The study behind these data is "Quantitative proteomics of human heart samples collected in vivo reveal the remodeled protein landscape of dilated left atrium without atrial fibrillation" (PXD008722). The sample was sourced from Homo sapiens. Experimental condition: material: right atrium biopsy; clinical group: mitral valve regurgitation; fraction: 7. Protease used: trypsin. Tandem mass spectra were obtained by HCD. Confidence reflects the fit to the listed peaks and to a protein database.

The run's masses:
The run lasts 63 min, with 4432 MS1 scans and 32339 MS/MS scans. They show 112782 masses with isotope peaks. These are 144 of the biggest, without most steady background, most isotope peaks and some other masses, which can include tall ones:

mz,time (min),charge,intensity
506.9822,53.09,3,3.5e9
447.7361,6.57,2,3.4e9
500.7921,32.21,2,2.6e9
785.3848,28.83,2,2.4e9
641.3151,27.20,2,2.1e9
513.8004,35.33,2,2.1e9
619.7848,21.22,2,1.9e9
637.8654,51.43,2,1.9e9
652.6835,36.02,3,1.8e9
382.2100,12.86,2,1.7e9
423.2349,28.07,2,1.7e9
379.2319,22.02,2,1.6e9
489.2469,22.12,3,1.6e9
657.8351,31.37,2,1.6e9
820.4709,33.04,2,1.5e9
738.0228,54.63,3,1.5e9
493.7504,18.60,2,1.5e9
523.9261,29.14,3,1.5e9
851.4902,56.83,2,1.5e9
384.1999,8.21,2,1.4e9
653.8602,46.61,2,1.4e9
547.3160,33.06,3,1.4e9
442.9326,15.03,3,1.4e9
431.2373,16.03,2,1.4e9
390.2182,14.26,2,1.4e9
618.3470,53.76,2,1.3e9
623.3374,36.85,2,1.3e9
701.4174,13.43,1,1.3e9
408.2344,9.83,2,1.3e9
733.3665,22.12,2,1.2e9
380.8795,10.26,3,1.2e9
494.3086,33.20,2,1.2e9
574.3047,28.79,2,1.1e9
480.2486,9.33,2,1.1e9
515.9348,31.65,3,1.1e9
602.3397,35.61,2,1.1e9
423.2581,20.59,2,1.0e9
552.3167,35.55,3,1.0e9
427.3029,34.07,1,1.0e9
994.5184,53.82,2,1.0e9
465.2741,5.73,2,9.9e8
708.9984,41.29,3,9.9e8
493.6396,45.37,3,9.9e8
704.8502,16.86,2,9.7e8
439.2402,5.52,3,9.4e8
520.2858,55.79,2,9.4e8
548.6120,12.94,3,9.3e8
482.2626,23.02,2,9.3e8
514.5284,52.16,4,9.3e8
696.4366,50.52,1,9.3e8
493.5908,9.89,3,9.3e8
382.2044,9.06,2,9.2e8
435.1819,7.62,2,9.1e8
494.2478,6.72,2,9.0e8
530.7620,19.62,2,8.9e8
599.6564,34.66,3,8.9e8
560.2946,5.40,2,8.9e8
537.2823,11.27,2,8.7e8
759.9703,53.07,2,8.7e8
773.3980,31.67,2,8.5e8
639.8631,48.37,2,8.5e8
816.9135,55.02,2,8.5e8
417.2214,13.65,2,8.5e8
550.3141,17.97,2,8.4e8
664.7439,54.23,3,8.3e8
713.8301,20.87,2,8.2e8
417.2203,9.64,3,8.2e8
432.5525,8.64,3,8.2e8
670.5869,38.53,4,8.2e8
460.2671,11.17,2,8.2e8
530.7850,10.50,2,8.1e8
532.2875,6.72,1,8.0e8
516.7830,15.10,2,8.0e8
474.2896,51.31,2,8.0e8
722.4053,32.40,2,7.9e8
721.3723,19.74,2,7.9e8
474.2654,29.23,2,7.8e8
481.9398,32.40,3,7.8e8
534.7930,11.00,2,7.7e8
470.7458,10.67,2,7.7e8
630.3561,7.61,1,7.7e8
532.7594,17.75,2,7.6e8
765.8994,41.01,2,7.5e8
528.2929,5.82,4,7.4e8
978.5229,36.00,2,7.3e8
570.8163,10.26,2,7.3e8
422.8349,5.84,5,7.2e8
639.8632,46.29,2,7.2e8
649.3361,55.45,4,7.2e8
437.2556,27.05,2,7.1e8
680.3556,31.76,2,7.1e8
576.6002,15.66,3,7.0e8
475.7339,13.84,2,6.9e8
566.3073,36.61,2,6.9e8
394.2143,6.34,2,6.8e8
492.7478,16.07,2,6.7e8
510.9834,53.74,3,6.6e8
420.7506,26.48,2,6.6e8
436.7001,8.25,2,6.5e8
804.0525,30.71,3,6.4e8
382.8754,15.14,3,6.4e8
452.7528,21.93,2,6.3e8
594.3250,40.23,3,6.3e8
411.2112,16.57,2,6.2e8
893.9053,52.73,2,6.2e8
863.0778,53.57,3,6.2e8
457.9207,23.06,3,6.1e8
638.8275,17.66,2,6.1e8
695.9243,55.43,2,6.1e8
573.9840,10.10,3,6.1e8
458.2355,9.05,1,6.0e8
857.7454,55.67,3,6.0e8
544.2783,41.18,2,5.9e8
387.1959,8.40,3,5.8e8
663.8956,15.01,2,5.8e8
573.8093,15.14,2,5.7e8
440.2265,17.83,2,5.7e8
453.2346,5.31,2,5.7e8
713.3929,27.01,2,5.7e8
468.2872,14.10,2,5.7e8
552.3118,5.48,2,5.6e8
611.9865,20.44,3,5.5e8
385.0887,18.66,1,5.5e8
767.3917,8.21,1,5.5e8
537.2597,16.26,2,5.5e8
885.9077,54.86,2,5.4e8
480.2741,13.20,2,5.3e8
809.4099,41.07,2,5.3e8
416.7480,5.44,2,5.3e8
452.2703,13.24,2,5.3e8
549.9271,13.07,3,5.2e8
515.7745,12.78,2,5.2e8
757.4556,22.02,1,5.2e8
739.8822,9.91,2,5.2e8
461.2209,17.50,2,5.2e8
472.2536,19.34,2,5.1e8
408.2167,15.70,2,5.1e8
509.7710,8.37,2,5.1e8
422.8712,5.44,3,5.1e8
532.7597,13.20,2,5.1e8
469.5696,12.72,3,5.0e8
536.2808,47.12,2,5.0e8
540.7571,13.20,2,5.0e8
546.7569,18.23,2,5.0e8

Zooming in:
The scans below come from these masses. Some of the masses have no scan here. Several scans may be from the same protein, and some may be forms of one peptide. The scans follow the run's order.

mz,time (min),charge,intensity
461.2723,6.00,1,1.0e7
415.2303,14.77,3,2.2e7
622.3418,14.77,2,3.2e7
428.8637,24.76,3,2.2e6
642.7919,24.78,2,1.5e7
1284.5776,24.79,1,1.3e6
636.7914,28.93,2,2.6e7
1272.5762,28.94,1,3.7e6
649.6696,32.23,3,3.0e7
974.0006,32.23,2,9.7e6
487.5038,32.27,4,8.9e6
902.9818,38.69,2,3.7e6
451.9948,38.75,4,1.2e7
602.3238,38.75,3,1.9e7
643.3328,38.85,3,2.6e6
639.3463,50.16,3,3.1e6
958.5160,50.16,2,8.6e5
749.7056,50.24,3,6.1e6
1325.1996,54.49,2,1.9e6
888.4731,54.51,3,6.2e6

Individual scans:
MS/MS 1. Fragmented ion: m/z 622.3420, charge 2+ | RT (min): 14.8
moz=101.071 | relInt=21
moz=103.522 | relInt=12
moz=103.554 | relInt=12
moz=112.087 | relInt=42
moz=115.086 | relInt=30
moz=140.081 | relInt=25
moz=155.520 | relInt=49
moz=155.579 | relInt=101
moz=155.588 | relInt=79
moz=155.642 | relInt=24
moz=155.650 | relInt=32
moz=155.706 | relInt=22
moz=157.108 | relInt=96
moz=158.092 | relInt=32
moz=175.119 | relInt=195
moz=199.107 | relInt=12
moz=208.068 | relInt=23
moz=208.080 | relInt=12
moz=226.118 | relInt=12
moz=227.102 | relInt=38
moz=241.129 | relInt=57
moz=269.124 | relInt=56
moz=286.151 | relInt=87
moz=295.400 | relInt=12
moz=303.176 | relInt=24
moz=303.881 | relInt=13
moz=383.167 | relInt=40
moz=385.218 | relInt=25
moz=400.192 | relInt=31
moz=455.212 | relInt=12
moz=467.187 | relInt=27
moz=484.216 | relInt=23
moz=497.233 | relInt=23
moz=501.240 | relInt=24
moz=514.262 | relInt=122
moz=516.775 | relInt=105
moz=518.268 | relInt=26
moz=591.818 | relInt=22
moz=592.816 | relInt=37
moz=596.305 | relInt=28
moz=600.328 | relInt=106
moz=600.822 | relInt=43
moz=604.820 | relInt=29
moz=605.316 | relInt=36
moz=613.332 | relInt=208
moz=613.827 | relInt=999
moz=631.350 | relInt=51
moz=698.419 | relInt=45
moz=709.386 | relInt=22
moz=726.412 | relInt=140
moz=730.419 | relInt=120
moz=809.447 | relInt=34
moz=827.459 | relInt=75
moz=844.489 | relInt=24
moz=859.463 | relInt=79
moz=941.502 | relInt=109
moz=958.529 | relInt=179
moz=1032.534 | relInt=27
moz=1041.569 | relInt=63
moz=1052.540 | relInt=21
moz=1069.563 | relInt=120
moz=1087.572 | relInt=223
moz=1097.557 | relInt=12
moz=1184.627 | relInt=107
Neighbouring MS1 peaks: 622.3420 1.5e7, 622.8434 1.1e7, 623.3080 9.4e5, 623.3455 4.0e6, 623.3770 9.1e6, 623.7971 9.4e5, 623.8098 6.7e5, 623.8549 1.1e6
Best match: RQ[Deamidated]VEVLTNQR
How sure: near certain
Other possibilities: none
From: Desmin (DES, P17661)
Annotated peaks:
precursor-NH3++: 613.83
y9+: 1087.57
b5+: 613.33
y1+: 175.12
y8+: 958.53
b6+: 726.41
b4+: 514.26
b9+: 1069.56
y6+: 730.42
b8+: 941.50
y1-H2O+: 157.11
b2+: 286.15
y7+: 859.46
b7+: 827.46
a9+: 1041.57
b2-NH3+: 269.12
y5+: 631.35
a6+: 698.42
immonium R-NH3: 112.09
b7-H2O+: 809.45
y1-NH3+: 158.09
y3-NH3+: 400.19
b5-NH3+: 596.31
y4+: 518.27
b3+: 385.22
y2+: 303.18
y4-NH3+: 501.24
b4-NH3+: 497.23
b6-NH3+: 709.39
immonium Q: 101.07
b9-NH3+: 1052.54

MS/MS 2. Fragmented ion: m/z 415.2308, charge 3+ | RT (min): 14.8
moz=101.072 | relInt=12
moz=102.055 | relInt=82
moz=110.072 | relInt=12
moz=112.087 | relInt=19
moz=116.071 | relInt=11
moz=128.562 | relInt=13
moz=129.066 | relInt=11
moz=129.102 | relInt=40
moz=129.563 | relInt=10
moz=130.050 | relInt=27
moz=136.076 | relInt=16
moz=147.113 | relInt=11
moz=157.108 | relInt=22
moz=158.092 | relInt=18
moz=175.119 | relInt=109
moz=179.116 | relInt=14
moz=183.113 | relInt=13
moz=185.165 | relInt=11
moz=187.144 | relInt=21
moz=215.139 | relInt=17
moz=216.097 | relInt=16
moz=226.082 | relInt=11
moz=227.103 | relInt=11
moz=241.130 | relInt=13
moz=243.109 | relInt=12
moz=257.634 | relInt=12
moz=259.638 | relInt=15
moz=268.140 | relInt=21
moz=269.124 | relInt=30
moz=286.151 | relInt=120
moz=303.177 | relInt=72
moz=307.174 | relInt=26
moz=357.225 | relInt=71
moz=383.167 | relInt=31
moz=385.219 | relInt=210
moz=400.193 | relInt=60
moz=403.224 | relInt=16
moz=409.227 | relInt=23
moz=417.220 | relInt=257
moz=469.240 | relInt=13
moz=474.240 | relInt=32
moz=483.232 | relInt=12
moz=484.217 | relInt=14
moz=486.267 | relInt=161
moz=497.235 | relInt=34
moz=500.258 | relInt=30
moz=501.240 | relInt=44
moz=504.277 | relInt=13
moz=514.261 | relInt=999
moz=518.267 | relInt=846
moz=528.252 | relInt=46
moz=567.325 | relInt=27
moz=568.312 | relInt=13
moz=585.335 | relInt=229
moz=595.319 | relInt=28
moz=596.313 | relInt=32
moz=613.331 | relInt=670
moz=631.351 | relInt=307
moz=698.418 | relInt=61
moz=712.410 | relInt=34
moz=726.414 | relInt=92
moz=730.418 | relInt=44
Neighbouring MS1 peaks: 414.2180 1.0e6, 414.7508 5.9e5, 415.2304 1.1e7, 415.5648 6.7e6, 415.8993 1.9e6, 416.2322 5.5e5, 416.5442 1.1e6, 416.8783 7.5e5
Same neutral mass as scan 1, in a different charge state and at about the same time. Recurring here: that scan's b4+, b5+, b6+, y1+, y2+, y4+, y5+ and y6+.
Best match: RQ[Deamidated]VEVLTNQR
How sure: near certain
Other possibilities: none
From: Desmin (DES, P17661)
Annotated peaks:
b4+: 514.26
y4+: 518.27
b5+: 613.33
y5+: 631.35
y3+: 417.22
a5+: 585.34
b3+: 385.22
a4+: 486.27
b2+: 286.15
y1+: 175.12
b6+: 726.41
immonium E: 102.06
y2+: 303.18
a3+: 357.23
a6+: 698.42
y3-NH3+: 400.19
y4-NH3+: 501.24
y6+: 730.42
y6-H2O+: 712.41
b4-NH3+: 497.24
b2-NH3+: 269.12
y4-H2O+: 500.26
b5-H2O+: 595.32
precursor-H2O+++: 409.23
y1-H2O+: 157.11
internal-LT-CO: 187.14
b2-H2O+: 268.14
immonium R-NH3: 112.09
y1-NH3+: 158.09
internal-LT: 215.14
internal-TN: 216.10
y4++: 259.64
internal-NQ: 243.11
immonium Q: 101.07
b4++: 257.63

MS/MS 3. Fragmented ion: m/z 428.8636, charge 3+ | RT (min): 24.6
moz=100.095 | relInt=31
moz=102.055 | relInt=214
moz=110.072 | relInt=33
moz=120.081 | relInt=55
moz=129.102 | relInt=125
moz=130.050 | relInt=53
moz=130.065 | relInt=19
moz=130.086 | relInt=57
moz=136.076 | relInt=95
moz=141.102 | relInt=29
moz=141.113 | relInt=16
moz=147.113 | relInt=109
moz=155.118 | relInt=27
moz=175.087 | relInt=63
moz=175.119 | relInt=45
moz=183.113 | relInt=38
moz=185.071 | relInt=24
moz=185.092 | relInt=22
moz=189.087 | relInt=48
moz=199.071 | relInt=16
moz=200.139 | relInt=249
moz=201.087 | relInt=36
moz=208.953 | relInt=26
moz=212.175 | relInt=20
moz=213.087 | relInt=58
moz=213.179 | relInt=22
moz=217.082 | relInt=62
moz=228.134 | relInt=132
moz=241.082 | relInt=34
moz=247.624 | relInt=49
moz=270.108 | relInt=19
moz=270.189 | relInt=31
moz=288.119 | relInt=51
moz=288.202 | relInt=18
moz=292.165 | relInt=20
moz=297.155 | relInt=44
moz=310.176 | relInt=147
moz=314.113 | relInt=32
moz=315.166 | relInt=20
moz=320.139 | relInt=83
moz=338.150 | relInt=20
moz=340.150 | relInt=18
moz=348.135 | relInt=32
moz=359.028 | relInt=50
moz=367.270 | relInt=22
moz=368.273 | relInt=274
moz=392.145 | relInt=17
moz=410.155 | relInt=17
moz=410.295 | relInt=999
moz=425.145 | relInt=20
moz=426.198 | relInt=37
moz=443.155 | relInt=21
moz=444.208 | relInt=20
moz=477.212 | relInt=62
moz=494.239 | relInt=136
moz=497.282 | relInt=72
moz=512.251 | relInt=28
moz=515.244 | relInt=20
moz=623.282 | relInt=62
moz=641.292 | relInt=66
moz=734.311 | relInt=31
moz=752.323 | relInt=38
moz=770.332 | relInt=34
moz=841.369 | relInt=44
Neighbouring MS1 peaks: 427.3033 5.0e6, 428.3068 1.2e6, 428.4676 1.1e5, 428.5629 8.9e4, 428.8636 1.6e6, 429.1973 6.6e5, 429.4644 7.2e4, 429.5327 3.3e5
Best match: NISEAEEW[Oxidation]YK
How sure: very likely
Other possibilities: none
From: Desmin (DES, P17661)
Annotated peaks:
a2+: 200.14
immonium E: 102.06
y2+: 310.18
y3-H2O+: 494.24
b2+: 228.13
y1-H2O+: 129.10
y1+: 147.11
immonium Y: 136.08
y4+: 641.29
y4-H2O+: 623.28
y1-NH3+: 130.09
internal-SEA: 288.12
y6+: 841.37
b3-H2O+: 297.16
y5-H2O+: 752.32
b4-H2O+: 426.20
y5+: 770.33
y3+: 512.25
b3+: 315.17
y2-H2O+: 292.17
b4+: 444.21
b5+: 515.24
internal-SEA-H2O: 270.11

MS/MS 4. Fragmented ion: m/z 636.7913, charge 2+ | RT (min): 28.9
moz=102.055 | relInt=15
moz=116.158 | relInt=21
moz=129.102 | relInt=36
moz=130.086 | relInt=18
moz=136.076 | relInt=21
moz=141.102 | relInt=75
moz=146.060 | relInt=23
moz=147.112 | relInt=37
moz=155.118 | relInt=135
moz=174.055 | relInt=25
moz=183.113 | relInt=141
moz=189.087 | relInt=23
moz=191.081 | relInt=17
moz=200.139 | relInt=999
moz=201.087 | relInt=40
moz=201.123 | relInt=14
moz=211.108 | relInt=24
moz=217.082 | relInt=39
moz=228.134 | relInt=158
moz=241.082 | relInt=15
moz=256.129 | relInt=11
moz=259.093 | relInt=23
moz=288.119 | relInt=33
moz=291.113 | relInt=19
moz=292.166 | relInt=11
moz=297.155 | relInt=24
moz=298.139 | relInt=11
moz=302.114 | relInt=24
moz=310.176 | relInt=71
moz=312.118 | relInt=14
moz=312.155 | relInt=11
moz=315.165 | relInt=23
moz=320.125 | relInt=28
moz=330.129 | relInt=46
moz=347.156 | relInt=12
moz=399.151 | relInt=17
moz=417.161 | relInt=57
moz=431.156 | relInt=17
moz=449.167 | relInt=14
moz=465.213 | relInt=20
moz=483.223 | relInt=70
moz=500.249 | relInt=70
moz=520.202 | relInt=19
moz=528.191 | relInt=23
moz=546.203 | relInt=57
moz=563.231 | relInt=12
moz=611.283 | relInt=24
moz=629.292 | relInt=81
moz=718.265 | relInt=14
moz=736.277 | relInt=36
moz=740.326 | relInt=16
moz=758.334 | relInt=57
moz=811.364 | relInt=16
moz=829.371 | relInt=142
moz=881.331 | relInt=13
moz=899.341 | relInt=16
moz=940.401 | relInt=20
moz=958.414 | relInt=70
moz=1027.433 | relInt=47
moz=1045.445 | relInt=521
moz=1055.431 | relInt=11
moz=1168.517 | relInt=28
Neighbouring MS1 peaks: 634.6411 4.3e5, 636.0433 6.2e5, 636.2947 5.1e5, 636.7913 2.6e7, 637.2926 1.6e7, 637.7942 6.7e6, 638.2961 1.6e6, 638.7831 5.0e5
Compared with scan 3, the neutral mass is about 12.00 Da lighter. The peaks in common include scan 3's b2+, b3+, y1+ and y2+. Shifted by that mass: scan 3's y3+ to 500.25, y4+ to 629.29, y5+ to 758.33, y6+ to 829.37.
Best match: NISEAEEW[Trp->Kynurenin]YK
How sure: very likely
Other possibilities: none
From: Desmin (DES, P17661)
Annotated peaks:
a2+: 200.14
y8+: 1045.45
b2+: 228.13
y6+: 829.37
internal-IS-H2O: 183.11
y4+: 629.29
y2+: 310.18
y3+: 500.25
y3-NH3+: 483.22
y7+: 958.41
y5+: 758.33
internal-SEAE: 417.16
y8-H2O+: 1027.43
internal-EAE: 330.13
internal-EA: 201.09
internal-SE: 217.08
y1+: 147.11
y1-H2O+: 129.10
internal-SEA: 288.12
internal-EW[Trp->Kynurenin]: 320.13
b2-NH3+: 211.11
b3-H2O+: 297.16
y4-H2O+: 611.28
internal-EW[Trp->Kynurenin]-H2O: 302.11
internal-EE: 259.09
internal-SE-CO: 189.09
b3+: 315.17
immonium Y: 136.08
y7-H2O+: 940.40
internal-AEEW[Trp->Kynurenin]: 520.20
y1-NH3+: 130.09
internal-EEW[Trp->Kynurenin]-H2O: 431.16
y5-H2O+: 740.33
y6-H2O+: 811.36
immonium E: 102.06
internal-EE-H2O: 241.08
internal-EEW[Trp->Kynurenin]: 449.17
internal-IS: 201.12
internal-EAE-H2O: 312.12
b3-NH3+: 298.14
y2-H2O+: 292.17

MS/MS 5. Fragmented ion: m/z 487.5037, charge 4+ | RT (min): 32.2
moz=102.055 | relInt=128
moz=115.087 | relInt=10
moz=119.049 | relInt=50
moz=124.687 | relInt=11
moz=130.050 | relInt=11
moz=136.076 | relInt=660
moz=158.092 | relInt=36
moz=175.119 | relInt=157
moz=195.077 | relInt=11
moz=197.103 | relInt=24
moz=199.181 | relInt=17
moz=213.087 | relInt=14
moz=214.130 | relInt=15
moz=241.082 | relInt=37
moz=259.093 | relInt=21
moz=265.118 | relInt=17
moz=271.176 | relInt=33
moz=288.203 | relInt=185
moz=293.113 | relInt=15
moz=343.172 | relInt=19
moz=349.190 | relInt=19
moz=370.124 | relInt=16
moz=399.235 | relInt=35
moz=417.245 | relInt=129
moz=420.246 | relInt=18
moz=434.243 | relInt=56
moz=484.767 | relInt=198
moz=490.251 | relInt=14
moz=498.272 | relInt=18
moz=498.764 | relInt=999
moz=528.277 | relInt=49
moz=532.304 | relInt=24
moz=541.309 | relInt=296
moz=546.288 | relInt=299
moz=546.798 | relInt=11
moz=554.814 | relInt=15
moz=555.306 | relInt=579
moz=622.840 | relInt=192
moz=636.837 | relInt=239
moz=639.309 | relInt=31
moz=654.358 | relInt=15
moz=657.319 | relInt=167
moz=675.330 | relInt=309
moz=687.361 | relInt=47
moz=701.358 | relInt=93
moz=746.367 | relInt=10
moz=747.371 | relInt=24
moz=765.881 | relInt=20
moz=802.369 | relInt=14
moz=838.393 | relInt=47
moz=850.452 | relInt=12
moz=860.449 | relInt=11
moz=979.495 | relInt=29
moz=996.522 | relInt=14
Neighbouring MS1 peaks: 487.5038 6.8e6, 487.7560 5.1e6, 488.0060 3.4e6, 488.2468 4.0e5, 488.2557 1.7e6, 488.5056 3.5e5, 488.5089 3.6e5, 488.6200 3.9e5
Best match: GREPTRVAELYEEELR
How sure: near certain
Other possibilities: none
From: Desmin (DES, P17661)
Annotated peaks:
b9++: 498.76
immonium Y: 136.08
b10++: 555.31
y5+: 675.33
y4+: 546.29
b11++: 636.84
y2+: 288.20
y5-H2O+: 657.32
y1+: 175.12
y3+: 417.25
immonium E: 102.06
b12++: 701.36
b8++: 434.24
y4-H2O+: 528.28
y6+: 838.39
internal-EE-H2O: 241.08
y1-NH3+: 158.09
y3-H2O+: 399.24
y2-NH3+: 271.18
b9-NH3+: 979.50
b2-NH3+: 197.10
internal-EE: 259.09
b13++: 765.88
b3+: 343.17
b6++: 349.19
internal-YE-CO: 265.12
internal-YE: 293.11
b2+: 214.13
internal-PTRVAE: 654.36
b9-NH3++: 490.25
b9+: 996.52
b8-NH3+: 850.45
b10-NH3++: 546.80

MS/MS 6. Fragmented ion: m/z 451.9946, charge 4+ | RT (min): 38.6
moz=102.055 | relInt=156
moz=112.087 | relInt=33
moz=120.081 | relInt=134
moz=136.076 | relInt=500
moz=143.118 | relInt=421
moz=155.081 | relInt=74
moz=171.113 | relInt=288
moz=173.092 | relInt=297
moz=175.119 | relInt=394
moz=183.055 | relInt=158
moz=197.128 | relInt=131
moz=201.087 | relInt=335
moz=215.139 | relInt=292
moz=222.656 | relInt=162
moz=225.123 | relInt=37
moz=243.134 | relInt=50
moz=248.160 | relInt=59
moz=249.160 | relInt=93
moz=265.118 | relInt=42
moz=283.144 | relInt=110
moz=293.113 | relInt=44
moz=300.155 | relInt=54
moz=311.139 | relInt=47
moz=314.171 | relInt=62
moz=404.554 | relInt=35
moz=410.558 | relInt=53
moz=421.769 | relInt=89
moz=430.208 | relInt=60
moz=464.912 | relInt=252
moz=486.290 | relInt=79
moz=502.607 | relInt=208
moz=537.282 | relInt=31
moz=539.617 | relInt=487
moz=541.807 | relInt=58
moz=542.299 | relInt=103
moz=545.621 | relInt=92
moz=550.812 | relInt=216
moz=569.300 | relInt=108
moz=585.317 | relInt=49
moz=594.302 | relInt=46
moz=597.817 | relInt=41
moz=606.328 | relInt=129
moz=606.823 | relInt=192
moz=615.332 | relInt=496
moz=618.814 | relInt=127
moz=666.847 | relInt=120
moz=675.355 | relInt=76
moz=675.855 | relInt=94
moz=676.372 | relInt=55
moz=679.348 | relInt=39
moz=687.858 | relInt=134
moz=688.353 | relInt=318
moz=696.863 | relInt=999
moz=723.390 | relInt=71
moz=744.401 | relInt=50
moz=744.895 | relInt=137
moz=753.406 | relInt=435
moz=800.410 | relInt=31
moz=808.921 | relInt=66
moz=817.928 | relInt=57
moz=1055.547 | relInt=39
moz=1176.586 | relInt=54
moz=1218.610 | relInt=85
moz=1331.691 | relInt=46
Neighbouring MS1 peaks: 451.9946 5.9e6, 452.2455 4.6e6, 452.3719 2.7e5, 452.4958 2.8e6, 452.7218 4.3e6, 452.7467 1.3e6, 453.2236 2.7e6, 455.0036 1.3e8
Best match: VAELYEEELRELRR
How sure: near certain
Other possibilities: none
From: Desmin (DES, P17661)
Annotated peaks:
y10++: 696.86
immonium Y: 136.08
y9++: 615.33
y11++: 753.41
a2+: 143.12
y1+: 175.12
internal-AE: 201.09
y10-NH3++: 688.35
internal-AE-CO: 173.09
internal-EL-CO: 215.14
b2+: 171.11
y10+++: 464.91
y8++: 550.81
y11+++: 502.61
y9-NH3++: 606.82
y3++: 222.66
immonium E: 102.06
y11-NH3++: 744.90
y10-H2O++: 687.86
y9-H2O++: 606.33
y13+++: 569.30
y8-NH3++: 542.30
y12+++: 545.62
y6++: 421.77
y7++: 486.29
y12-H2O++: 808.92
internal-AEL: 314.17
y8-H2O++: 541.81
y12++: 817.93
b3+: 300.16
y9+++: 410.56
internal-EL: 243.13
y11-H2O++: 744.40
internal-YE: 293.11
internal-YE-CO: 265.12
internal-EL-H2O: 225.12
immonium R-NH3: 112.09

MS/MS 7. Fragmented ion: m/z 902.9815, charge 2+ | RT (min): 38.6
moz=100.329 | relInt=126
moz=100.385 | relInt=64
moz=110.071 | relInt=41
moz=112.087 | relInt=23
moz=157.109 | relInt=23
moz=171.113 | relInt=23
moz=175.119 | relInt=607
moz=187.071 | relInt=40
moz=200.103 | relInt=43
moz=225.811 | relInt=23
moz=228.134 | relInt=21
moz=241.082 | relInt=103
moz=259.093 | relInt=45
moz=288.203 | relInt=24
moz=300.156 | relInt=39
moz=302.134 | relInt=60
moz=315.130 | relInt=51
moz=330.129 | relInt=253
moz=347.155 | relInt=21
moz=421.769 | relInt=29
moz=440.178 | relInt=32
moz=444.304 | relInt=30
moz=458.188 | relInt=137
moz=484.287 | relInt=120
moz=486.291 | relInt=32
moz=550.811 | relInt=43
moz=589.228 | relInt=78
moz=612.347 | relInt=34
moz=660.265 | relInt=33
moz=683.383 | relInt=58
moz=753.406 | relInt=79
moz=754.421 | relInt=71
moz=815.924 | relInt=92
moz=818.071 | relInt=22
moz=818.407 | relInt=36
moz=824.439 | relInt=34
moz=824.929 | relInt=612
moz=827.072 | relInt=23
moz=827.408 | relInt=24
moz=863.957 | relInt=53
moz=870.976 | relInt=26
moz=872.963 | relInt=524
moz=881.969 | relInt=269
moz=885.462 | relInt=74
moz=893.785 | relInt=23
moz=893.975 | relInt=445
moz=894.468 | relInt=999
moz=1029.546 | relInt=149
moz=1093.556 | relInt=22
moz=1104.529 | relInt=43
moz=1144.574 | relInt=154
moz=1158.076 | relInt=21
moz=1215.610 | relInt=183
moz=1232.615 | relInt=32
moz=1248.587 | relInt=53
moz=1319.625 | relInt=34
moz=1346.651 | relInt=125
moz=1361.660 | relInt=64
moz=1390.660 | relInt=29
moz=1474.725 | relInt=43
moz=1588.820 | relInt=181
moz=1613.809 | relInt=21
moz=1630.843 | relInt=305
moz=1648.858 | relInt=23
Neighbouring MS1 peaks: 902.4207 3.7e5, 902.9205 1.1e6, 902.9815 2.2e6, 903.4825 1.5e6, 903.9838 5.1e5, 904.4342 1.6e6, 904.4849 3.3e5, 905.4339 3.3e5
Same neutral mass as scan 6, at another charge and at about the same time. The peaks in common include that scan's b2+, b3+, y1+, y7++, y8++ and y11++.
Best match: VAELYEEELRELRR
How sure: near certain
Other possibilities: none
From: Desmin (DES, P17661)
Annotated peaks:
precursor-NH3++: 894.47
y1+: 175.12
precursor-H2O++: 893.98
b13+: 1630.84
internal-EE-H2O: 241.08
b13++: 815.92
y11++: 753.41
b11+: 1361.66
internal-EE: 259.09
y8++: 550.81
b3+: 300.16
y7++: 486.29
b10+: 1232.62
y3+: 444.30
y1-H2O+: 157.11
immonium R-NH3: 112.09
b2+: 171.11
b13-NH3+: 1613.81

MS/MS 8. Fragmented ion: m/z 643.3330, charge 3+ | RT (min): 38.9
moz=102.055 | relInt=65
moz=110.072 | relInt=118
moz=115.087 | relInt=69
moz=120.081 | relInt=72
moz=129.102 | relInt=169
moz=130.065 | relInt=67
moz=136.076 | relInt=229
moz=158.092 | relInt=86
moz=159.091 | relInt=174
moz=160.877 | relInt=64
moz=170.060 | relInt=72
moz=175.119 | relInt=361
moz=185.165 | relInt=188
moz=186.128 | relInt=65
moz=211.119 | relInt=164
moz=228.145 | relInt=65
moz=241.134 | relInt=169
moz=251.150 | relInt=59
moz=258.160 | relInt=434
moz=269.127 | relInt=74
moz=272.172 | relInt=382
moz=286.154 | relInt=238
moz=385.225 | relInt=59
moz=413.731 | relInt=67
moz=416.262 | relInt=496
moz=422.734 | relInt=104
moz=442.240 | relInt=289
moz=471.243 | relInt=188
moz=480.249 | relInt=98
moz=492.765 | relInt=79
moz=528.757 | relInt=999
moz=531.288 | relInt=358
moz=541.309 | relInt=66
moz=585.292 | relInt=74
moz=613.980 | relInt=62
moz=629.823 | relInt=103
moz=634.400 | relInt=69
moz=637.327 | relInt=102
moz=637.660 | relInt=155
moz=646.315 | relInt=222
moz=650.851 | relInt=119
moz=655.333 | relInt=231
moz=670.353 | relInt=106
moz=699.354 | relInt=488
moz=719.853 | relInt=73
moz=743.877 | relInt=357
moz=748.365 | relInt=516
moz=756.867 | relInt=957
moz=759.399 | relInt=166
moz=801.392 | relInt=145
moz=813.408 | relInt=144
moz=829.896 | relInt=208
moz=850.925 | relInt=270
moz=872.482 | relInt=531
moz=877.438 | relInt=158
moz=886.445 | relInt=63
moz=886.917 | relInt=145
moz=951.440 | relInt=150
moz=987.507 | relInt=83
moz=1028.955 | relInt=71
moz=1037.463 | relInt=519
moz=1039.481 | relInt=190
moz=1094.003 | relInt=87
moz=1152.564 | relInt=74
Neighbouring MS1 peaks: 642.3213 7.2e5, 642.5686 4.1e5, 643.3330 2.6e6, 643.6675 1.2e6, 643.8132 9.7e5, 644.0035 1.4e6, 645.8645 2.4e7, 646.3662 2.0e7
Best match: ARVDVERDN[Deamidated]LLDDLQR
How sure: near certain
Other possibilities: none
From: Desmin (DES, P17661)
Annotated peaks:
b9++: 528.76
b13++: 756.87
y7+: 872.48
y3+: 416.26
b12++: 699.35
y1+: 175.12
y4+: 531.29
y12++: 743.88
b4+: 442.24
y14++: 850.93
y2-NH3+: 286.15
y5+: 646.32
b9-NH3+: 1039.48
b8++: 471.24
y6+: 759.40
b2-NH3+: 211.12
b15++: 877.44
precursor-NH3+++: 637.66
y13++: 801.39
b14++: 813.41
b6+: 670.35
y10++: 629.82
precursor-H2O+++: 637.33
y1-NH3+: 158.09
y8+: 987.51
b10-NH3+: 1152.56
b7++: 413.73
b5+: 541.31
immonium E: 102.06
b2+: 228.15

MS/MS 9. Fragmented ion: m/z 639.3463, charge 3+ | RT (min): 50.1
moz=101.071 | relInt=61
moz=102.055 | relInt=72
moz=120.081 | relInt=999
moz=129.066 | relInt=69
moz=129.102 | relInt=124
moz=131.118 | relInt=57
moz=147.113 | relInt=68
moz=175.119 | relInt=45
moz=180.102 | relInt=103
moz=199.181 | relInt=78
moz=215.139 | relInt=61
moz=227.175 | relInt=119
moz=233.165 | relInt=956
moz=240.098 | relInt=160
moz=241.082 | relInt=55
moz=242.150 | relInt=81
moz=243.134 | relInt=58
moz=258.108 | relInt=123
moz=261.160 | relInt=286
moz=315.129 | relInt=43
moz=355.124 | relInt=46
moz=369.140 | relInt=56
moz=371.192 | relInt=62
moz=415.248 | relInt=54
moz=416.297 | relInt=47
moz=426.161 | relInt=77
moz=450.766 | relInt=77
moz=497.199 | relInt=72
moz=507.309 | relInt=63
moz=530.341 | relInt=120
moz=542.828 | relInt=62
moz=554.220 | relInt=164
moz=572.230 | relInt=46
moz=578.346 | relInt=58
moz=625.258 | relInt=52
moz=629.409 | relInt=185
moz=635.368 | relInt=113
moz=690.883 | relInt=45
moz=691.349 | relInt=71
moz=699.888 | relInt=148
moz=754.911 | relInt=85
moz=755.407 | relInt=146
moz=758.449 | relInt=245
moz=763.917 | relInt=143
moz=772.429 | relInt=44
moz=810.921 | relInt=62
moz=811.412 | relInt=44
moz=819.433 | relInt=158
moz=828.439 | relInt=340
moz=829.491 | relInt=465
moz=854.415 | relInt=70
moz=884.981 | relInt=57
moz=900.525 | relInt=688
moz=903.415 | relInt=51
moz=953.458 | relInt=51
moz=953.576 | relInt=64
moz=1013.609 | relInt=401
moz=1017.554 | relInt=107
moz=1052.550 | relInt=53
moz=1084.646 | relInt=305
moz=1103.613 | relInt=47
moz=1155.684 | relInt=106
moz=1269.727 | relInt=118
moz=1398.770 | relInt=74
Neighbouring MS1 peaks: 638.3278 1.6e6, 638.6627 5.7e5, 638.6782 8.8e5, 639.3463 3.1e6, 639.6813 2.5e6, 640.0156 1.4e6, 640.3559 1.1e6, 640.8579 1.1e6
Best match: FLEQQ[Deamidated]NAALAAEVNRLK
How sure: very likely
Other possibilities: none
From: Desmin (DES, P17661)
Annotated peaks:
immonium F: 120.08
a2+: 233.17
y8+: 900.53
y7+: 829.49
y9+: 1013.61
y15++: 828.44
y10+: 1084.65
b2+: 261.16
y6+: 758.45
y5+: 629.41
internal-EQ-H2O: 240.10
y15-H2O++: 819.43
y13++: 699.89
y14-NH3++: 755.41
y14++: 763.92
y1-H2O+: 129.10
internal-EQ: 258.11
y4+: 530.34
y12+: 1269.73
y12++: 635.37
y11+: 1155.68
y14-H2O++: 754.91
y8++: 450.77
y13+: 1398.77
immonium E: 102.06
y1+: 147.11
y9++: 507.31
internal-LEQ: 371.19
y10++: 542.83
internal-LE-CO: 215.14
immonium Q: 101.07
internal-LE: 243.13
y11++: 578.35
y16++: 884.98
y7++: 415.25
b8+: 903.42
y3+: 416.30
y13-H2O++: 690.88
internal-Q[Deamidated]NA: 315.13

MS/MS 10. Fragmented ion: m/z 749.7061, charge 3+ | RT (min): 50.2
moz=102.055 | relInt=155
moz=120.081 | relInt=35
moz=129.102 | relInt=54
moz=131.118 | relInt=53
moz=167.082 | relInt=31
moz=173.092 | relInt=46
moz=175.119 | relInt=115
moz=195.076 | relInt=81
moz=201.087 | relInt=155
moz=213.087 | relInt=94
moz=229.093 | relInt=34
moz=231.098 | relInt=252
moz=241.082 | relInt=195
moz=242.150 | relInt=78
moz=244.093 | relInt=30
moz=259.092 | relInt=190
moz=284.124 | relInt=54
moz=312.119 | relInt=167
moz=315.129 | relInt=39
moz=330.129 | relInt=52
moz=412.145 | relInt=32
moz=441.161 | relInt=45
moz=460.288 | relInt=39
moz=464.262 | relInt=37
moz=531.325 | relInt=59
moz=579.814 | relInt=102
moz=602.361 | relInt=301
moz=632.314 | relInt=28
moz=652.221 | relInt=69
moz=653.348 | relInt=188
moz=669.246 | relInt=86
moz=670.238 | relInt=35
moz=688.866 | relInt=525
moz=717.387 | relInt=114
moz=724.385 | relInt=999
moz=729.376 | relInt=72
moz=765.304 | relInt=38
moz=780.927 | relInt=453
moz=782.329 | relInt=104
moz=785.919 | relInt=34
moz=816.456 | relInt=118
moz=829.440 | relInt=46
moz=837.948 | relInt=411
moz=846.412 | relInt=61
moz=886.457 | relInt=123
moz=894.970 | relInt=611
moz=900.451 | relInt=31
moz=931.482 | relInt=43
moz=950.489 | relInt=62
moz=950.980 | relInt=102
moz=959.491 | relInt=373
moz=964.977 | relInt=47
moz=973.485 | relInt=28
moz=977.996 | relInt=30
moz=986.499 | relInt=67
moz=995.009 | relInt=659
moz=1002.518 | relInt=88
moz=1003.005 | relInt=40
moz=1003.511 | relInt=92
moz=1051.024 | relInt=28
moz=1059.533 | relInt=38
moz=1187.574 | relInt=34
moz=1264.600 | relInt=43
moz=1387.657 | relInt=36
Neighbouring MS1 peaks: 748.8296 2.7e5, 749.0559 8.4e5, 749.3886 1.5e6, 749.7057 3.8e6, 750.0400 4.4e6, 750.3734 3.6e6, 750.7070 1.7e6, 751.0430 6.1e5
Best match: EEAENNLAAFRADVDAATLAR
How sure: near certain
Other possibilities: none
From: Desmin (DES, P17661)
Annotated peaks:
y14++: 724.39
y19++: 995.01
y17++: 894.97
y13++: 688.87
y15++: 780.93
y16++: 837.95
y18++: 959.49
y6+: 602.36
a2+: 231.10
b2-H2O+: 241.08
b2+: 259.09
y12++: 653.35
b3-H2O+: 312.12
internal-EA: 201.09
a1+: 102.06
y17-NH3++: 886.46
y8+: 816.46
y1+: 175.12
y7+: 717.39
b7-H2O+: 782.33
y11++: 579.81
y18-NH3++: 950.98
y10+: 1002.52
b6-H2O+: 669.25
y19-NH3++: 986.50
y18-H2O++: 950.49
y5+: 531.33
b3+: 330.13
internal-AT: 173.09
y16-NH3++: 829.44
b4-H2O+: 441.16
y9+: 931.48
y4+: 460.29
internal-AEN: 315.13
y20++: 1059.53
immonium F: 120.08
internal-NN: 229.09
internal-EN: 244.09
y20-NH3++: 1051.02

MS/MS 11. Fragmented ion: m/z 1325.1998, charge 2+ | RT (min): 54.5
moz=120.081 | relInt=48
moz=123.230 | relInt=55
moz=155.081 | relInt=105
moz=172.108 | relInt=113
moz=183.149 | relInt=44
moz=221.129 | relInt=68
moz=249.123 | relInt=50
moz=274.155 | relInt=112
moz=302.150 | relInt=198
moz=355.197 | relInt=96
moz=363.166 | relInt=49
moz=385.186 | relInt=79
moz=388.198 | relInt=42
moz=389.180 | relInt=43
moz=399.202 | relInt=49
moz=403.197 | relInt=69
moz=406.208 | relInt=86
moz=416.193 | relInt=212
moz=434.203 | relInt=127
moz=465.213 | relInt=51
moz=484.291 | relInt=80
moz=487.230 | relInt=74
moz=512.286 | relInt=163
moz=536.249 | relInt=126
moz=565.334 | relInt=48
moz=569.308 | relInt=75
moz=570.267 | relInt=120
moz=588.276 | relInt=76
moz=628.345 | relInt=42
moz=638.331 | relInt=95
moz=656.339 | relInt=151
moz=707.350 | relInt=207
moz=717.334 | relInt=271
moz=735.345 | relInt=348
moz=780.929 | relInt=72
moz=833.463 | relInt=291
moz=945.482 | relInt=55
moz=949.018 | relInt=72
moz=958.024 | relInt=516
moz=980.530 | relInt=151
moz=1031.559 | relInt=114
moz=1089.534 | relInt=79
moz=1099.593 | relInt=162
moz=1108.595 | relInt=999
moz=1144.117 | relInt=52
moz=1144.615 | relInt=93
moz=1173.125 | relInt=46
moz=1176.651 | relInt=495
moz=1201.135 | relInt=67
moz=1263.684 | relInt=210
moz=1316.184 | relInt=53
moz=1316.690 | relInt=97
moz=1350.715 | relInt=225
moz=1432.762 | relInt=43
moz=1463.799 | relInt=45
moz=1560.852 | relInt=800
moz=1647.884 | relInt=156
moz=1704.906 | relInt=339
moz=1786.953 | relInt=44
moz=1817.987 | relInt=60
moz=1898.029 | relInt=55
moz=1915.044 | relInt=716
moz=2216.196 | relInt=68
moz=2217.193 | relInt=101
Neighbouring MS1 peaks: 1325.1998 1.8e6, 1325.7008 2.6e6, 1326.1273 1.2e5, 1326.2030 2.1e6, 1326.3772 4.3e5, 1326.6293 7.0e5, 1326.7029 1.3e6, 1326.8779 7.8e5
Best match: TFGGAPGFPLGSPLSSPVFPR[Methyl]AGFGSK
How sure: likely
Other possibilities: none
From: Desmin (DES, P17661), if the peptide is right
Annotated peaks:
y22++: 1108.60
y15+: 1560.85
y19+: 1915.04
y19++: 958.02
y11+: 1176.65
b8+: 735.35
y17+: 1704.91
y8+: 833.46
b8-H2O+: 717.33
y13+: 1350.72
b5-H2O+: 416.19
y12+: 1263.68
a8+: 707.35
internal-PGF: 302.15
internal-PGFPL: 512.29
y22-H2O++: 1099.59
y16+: 1647.88
y9+: 980.53
b5+: 434.20
b7-H2O+: 570.27
y20++: 1031.56
internal-PG: 155.08
y22+ 13C: 2217.19
precursor-NH3++: 1316.69
internal-PLGS: 355.20
y23++ 13C: 1144.62
a5+: 406.21
b12+: 1089.53
b7+: 588.28
internal-PGFPLG: 569.31
y19-H2O++: 949.02
y15++: 780.93
a2+: 221.13
y22+: 2216.20
y25++: 1201.14
y18+: 1817.99
y19-NH3+: 1898.03
b10+: 945.48
precursor-H2O++: 1316.18
y23++: 1144.12
b2+: 249.12
b4+: 363.17
internal-PGFP: 399.20
immonium F: 120.08
internal-PLGSPL: 565.33
y14+: 1463.80

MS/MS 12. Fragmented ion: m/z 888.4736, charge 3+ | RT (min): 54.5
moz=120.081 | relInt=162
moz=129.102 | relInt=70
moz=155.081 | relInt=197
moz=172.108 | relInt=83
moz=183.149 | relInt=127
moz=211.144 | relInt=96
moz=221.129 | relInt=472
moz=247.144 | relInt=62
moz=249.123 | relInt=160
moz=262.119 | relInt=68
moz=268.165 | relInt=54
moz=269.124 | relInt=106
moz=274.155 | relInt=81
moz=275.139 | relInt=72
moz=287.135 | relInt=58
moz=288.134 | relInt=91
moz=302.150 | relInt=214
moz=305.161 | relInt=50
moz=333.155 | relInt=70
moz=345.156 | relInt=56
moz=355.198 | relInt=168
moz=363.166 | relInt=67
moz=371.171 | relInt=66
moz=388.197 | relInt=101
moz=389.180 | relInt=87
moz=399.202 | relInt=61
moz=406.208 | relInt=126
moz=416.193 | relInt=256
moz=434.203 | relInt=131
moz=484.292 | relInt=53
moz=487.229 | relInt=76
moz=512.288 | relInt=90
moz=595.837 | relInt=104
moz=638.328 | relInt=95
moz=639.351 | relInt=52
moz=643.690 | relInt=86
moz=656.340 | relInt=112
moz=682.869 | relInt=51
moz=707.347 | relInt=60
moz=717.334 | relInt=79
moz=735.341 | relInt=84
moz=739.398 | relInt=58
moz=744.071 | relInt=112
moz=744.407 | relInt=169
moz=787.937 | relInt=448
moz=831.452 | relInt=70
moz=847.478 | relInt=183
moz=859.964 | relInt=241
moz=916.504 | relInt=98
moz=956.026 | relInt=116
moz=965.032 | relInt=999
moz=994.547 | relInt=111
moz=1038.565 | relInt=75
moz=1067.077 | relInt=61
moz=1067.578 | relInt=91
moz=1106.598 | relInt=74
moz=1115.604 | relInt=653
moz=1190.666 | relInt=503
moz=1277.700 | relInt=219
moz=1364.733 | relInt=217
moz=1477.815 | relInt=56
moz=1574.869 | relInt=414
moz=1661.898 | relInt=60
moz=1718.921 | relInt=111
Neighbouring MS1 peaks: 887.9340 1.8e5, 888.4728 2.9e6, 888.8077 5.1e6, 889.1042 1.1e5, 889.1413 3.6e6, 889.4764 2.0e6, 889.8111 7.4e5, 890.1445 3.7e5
Best match: TFGGAPGFPLGSPLSSPVFPR[Dimethyl]AGFGSK
How sure: likely
Other possibilities: none
From: Desmin (DES, P17661), if the peptide is right
Annotated peaks:
y19++: 965.03
y22++: 1115.60
y11+: 1190.67
a2+: 221.13
y15++: 787.94
y15+: 1574.87
b5-H2O+: 416.19
y17++: 859.96
y12+: 1277.70
y13+: 1364.73
internal-PGF: 302.15
internal-PG: 155.08
y8+: 847.48
internal-PLGS: 355.20
immonium F: 120.08
b2+: 249.12
b5+: 434.20
internal-PL-CO: 183.15
a5+: 406.21
y19-H2O++: 956.03
y9+: 994.55
y17+: 1718.92
y11++: 595.84
y18++: 916.50
internal-PL: 211.14
y21++ 13C: 1067.58
b3-H2O+: 288.13
internal-PGFPL: 512.29
b8+: 735.34
b8-H2O+: 717.33
y20++: 1038.57
y22-H2O++: 1106.60
y6-NH3++: 275.14
y1-H2O+: 129.10
y16++: 831.45
internal-FGGA: 333.16
internal-FGG: 262.12
b4+: 363.17
internal-VF: 247.14
y21++: 1067.08
internal-PGFP: 399.20
a8+: 707.35
y16+: 1661.90
b4-H2O+: 345.16
y14+: 1477.82
internal-PLG: 268.17
y12++: 639.35
y13++: 682.87

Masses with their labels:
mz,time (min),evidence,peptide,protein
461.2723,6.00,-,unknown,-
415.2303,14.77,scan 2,RQ[Deamidated]VEVLTNQR,DES
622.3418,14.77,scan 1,RQ[Deamidated]VEVLTNQR,DES
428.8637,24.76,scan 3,NISEAEEW[Oxidation]YK,DES
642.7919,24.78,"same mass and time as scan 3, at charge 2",NISEAEEW[Oxidation]YK,DES
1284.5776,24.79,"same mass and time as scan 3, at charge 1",NISEAEEW[Oxidation]YK,DES
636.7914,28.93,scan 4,NISEAEEW[Trp->Kynurenin]YK,DES
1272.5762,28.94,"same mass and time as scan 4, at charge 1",NISEAEEW[Trp->Kynurenin]YK,DES
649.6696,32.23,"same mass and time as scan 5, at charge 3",GREPTRVAELYEEELR,DES
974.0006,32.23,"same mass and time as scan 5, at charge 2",GREPTRVAELYEEELR,DES
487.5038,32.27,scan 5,GREPTRVAELYEEELR,DES
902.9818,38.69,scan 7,VAELYEEELRELRR,DES
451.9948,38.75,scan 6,VAELYEEELRELRR,DES
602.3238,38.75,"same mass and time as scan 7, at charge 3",VAELYEEELRELRR,DES
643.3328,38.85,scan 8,ARVDVERDN[Deamidated]LLDDLQR,DES
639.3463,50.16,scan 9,FLEQQ[Deamidated]NAALAAEVNRLK,DES
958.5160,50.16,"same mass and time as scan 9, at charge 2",FLEQQ[Deamidated]NAALAAEVNRLK,DES
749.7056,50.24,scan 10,EEAENNLAAFRADVDAATLAR,DES
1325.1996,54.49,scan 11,TFGGAPGFPLGSPLSSPVFPR[Methyl]AGFGSK (uncertain),"DES, if the peptide is right"
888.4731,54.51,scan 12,TFGGAPGFPLGSPLSSPVFPR[Dimethyl]AGFGSK (uncertain),"DES, if the peptide is right"

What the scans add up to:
- Scans 1, 2, 3, 4, 5, 6, 7, 8, 9 and 10: 7 peptides of Desmin (DES, P17661). These scans cover residues 128-189, 202-222 and 288-297 of its 470 residues. Scans 11 and 12 may belong here too.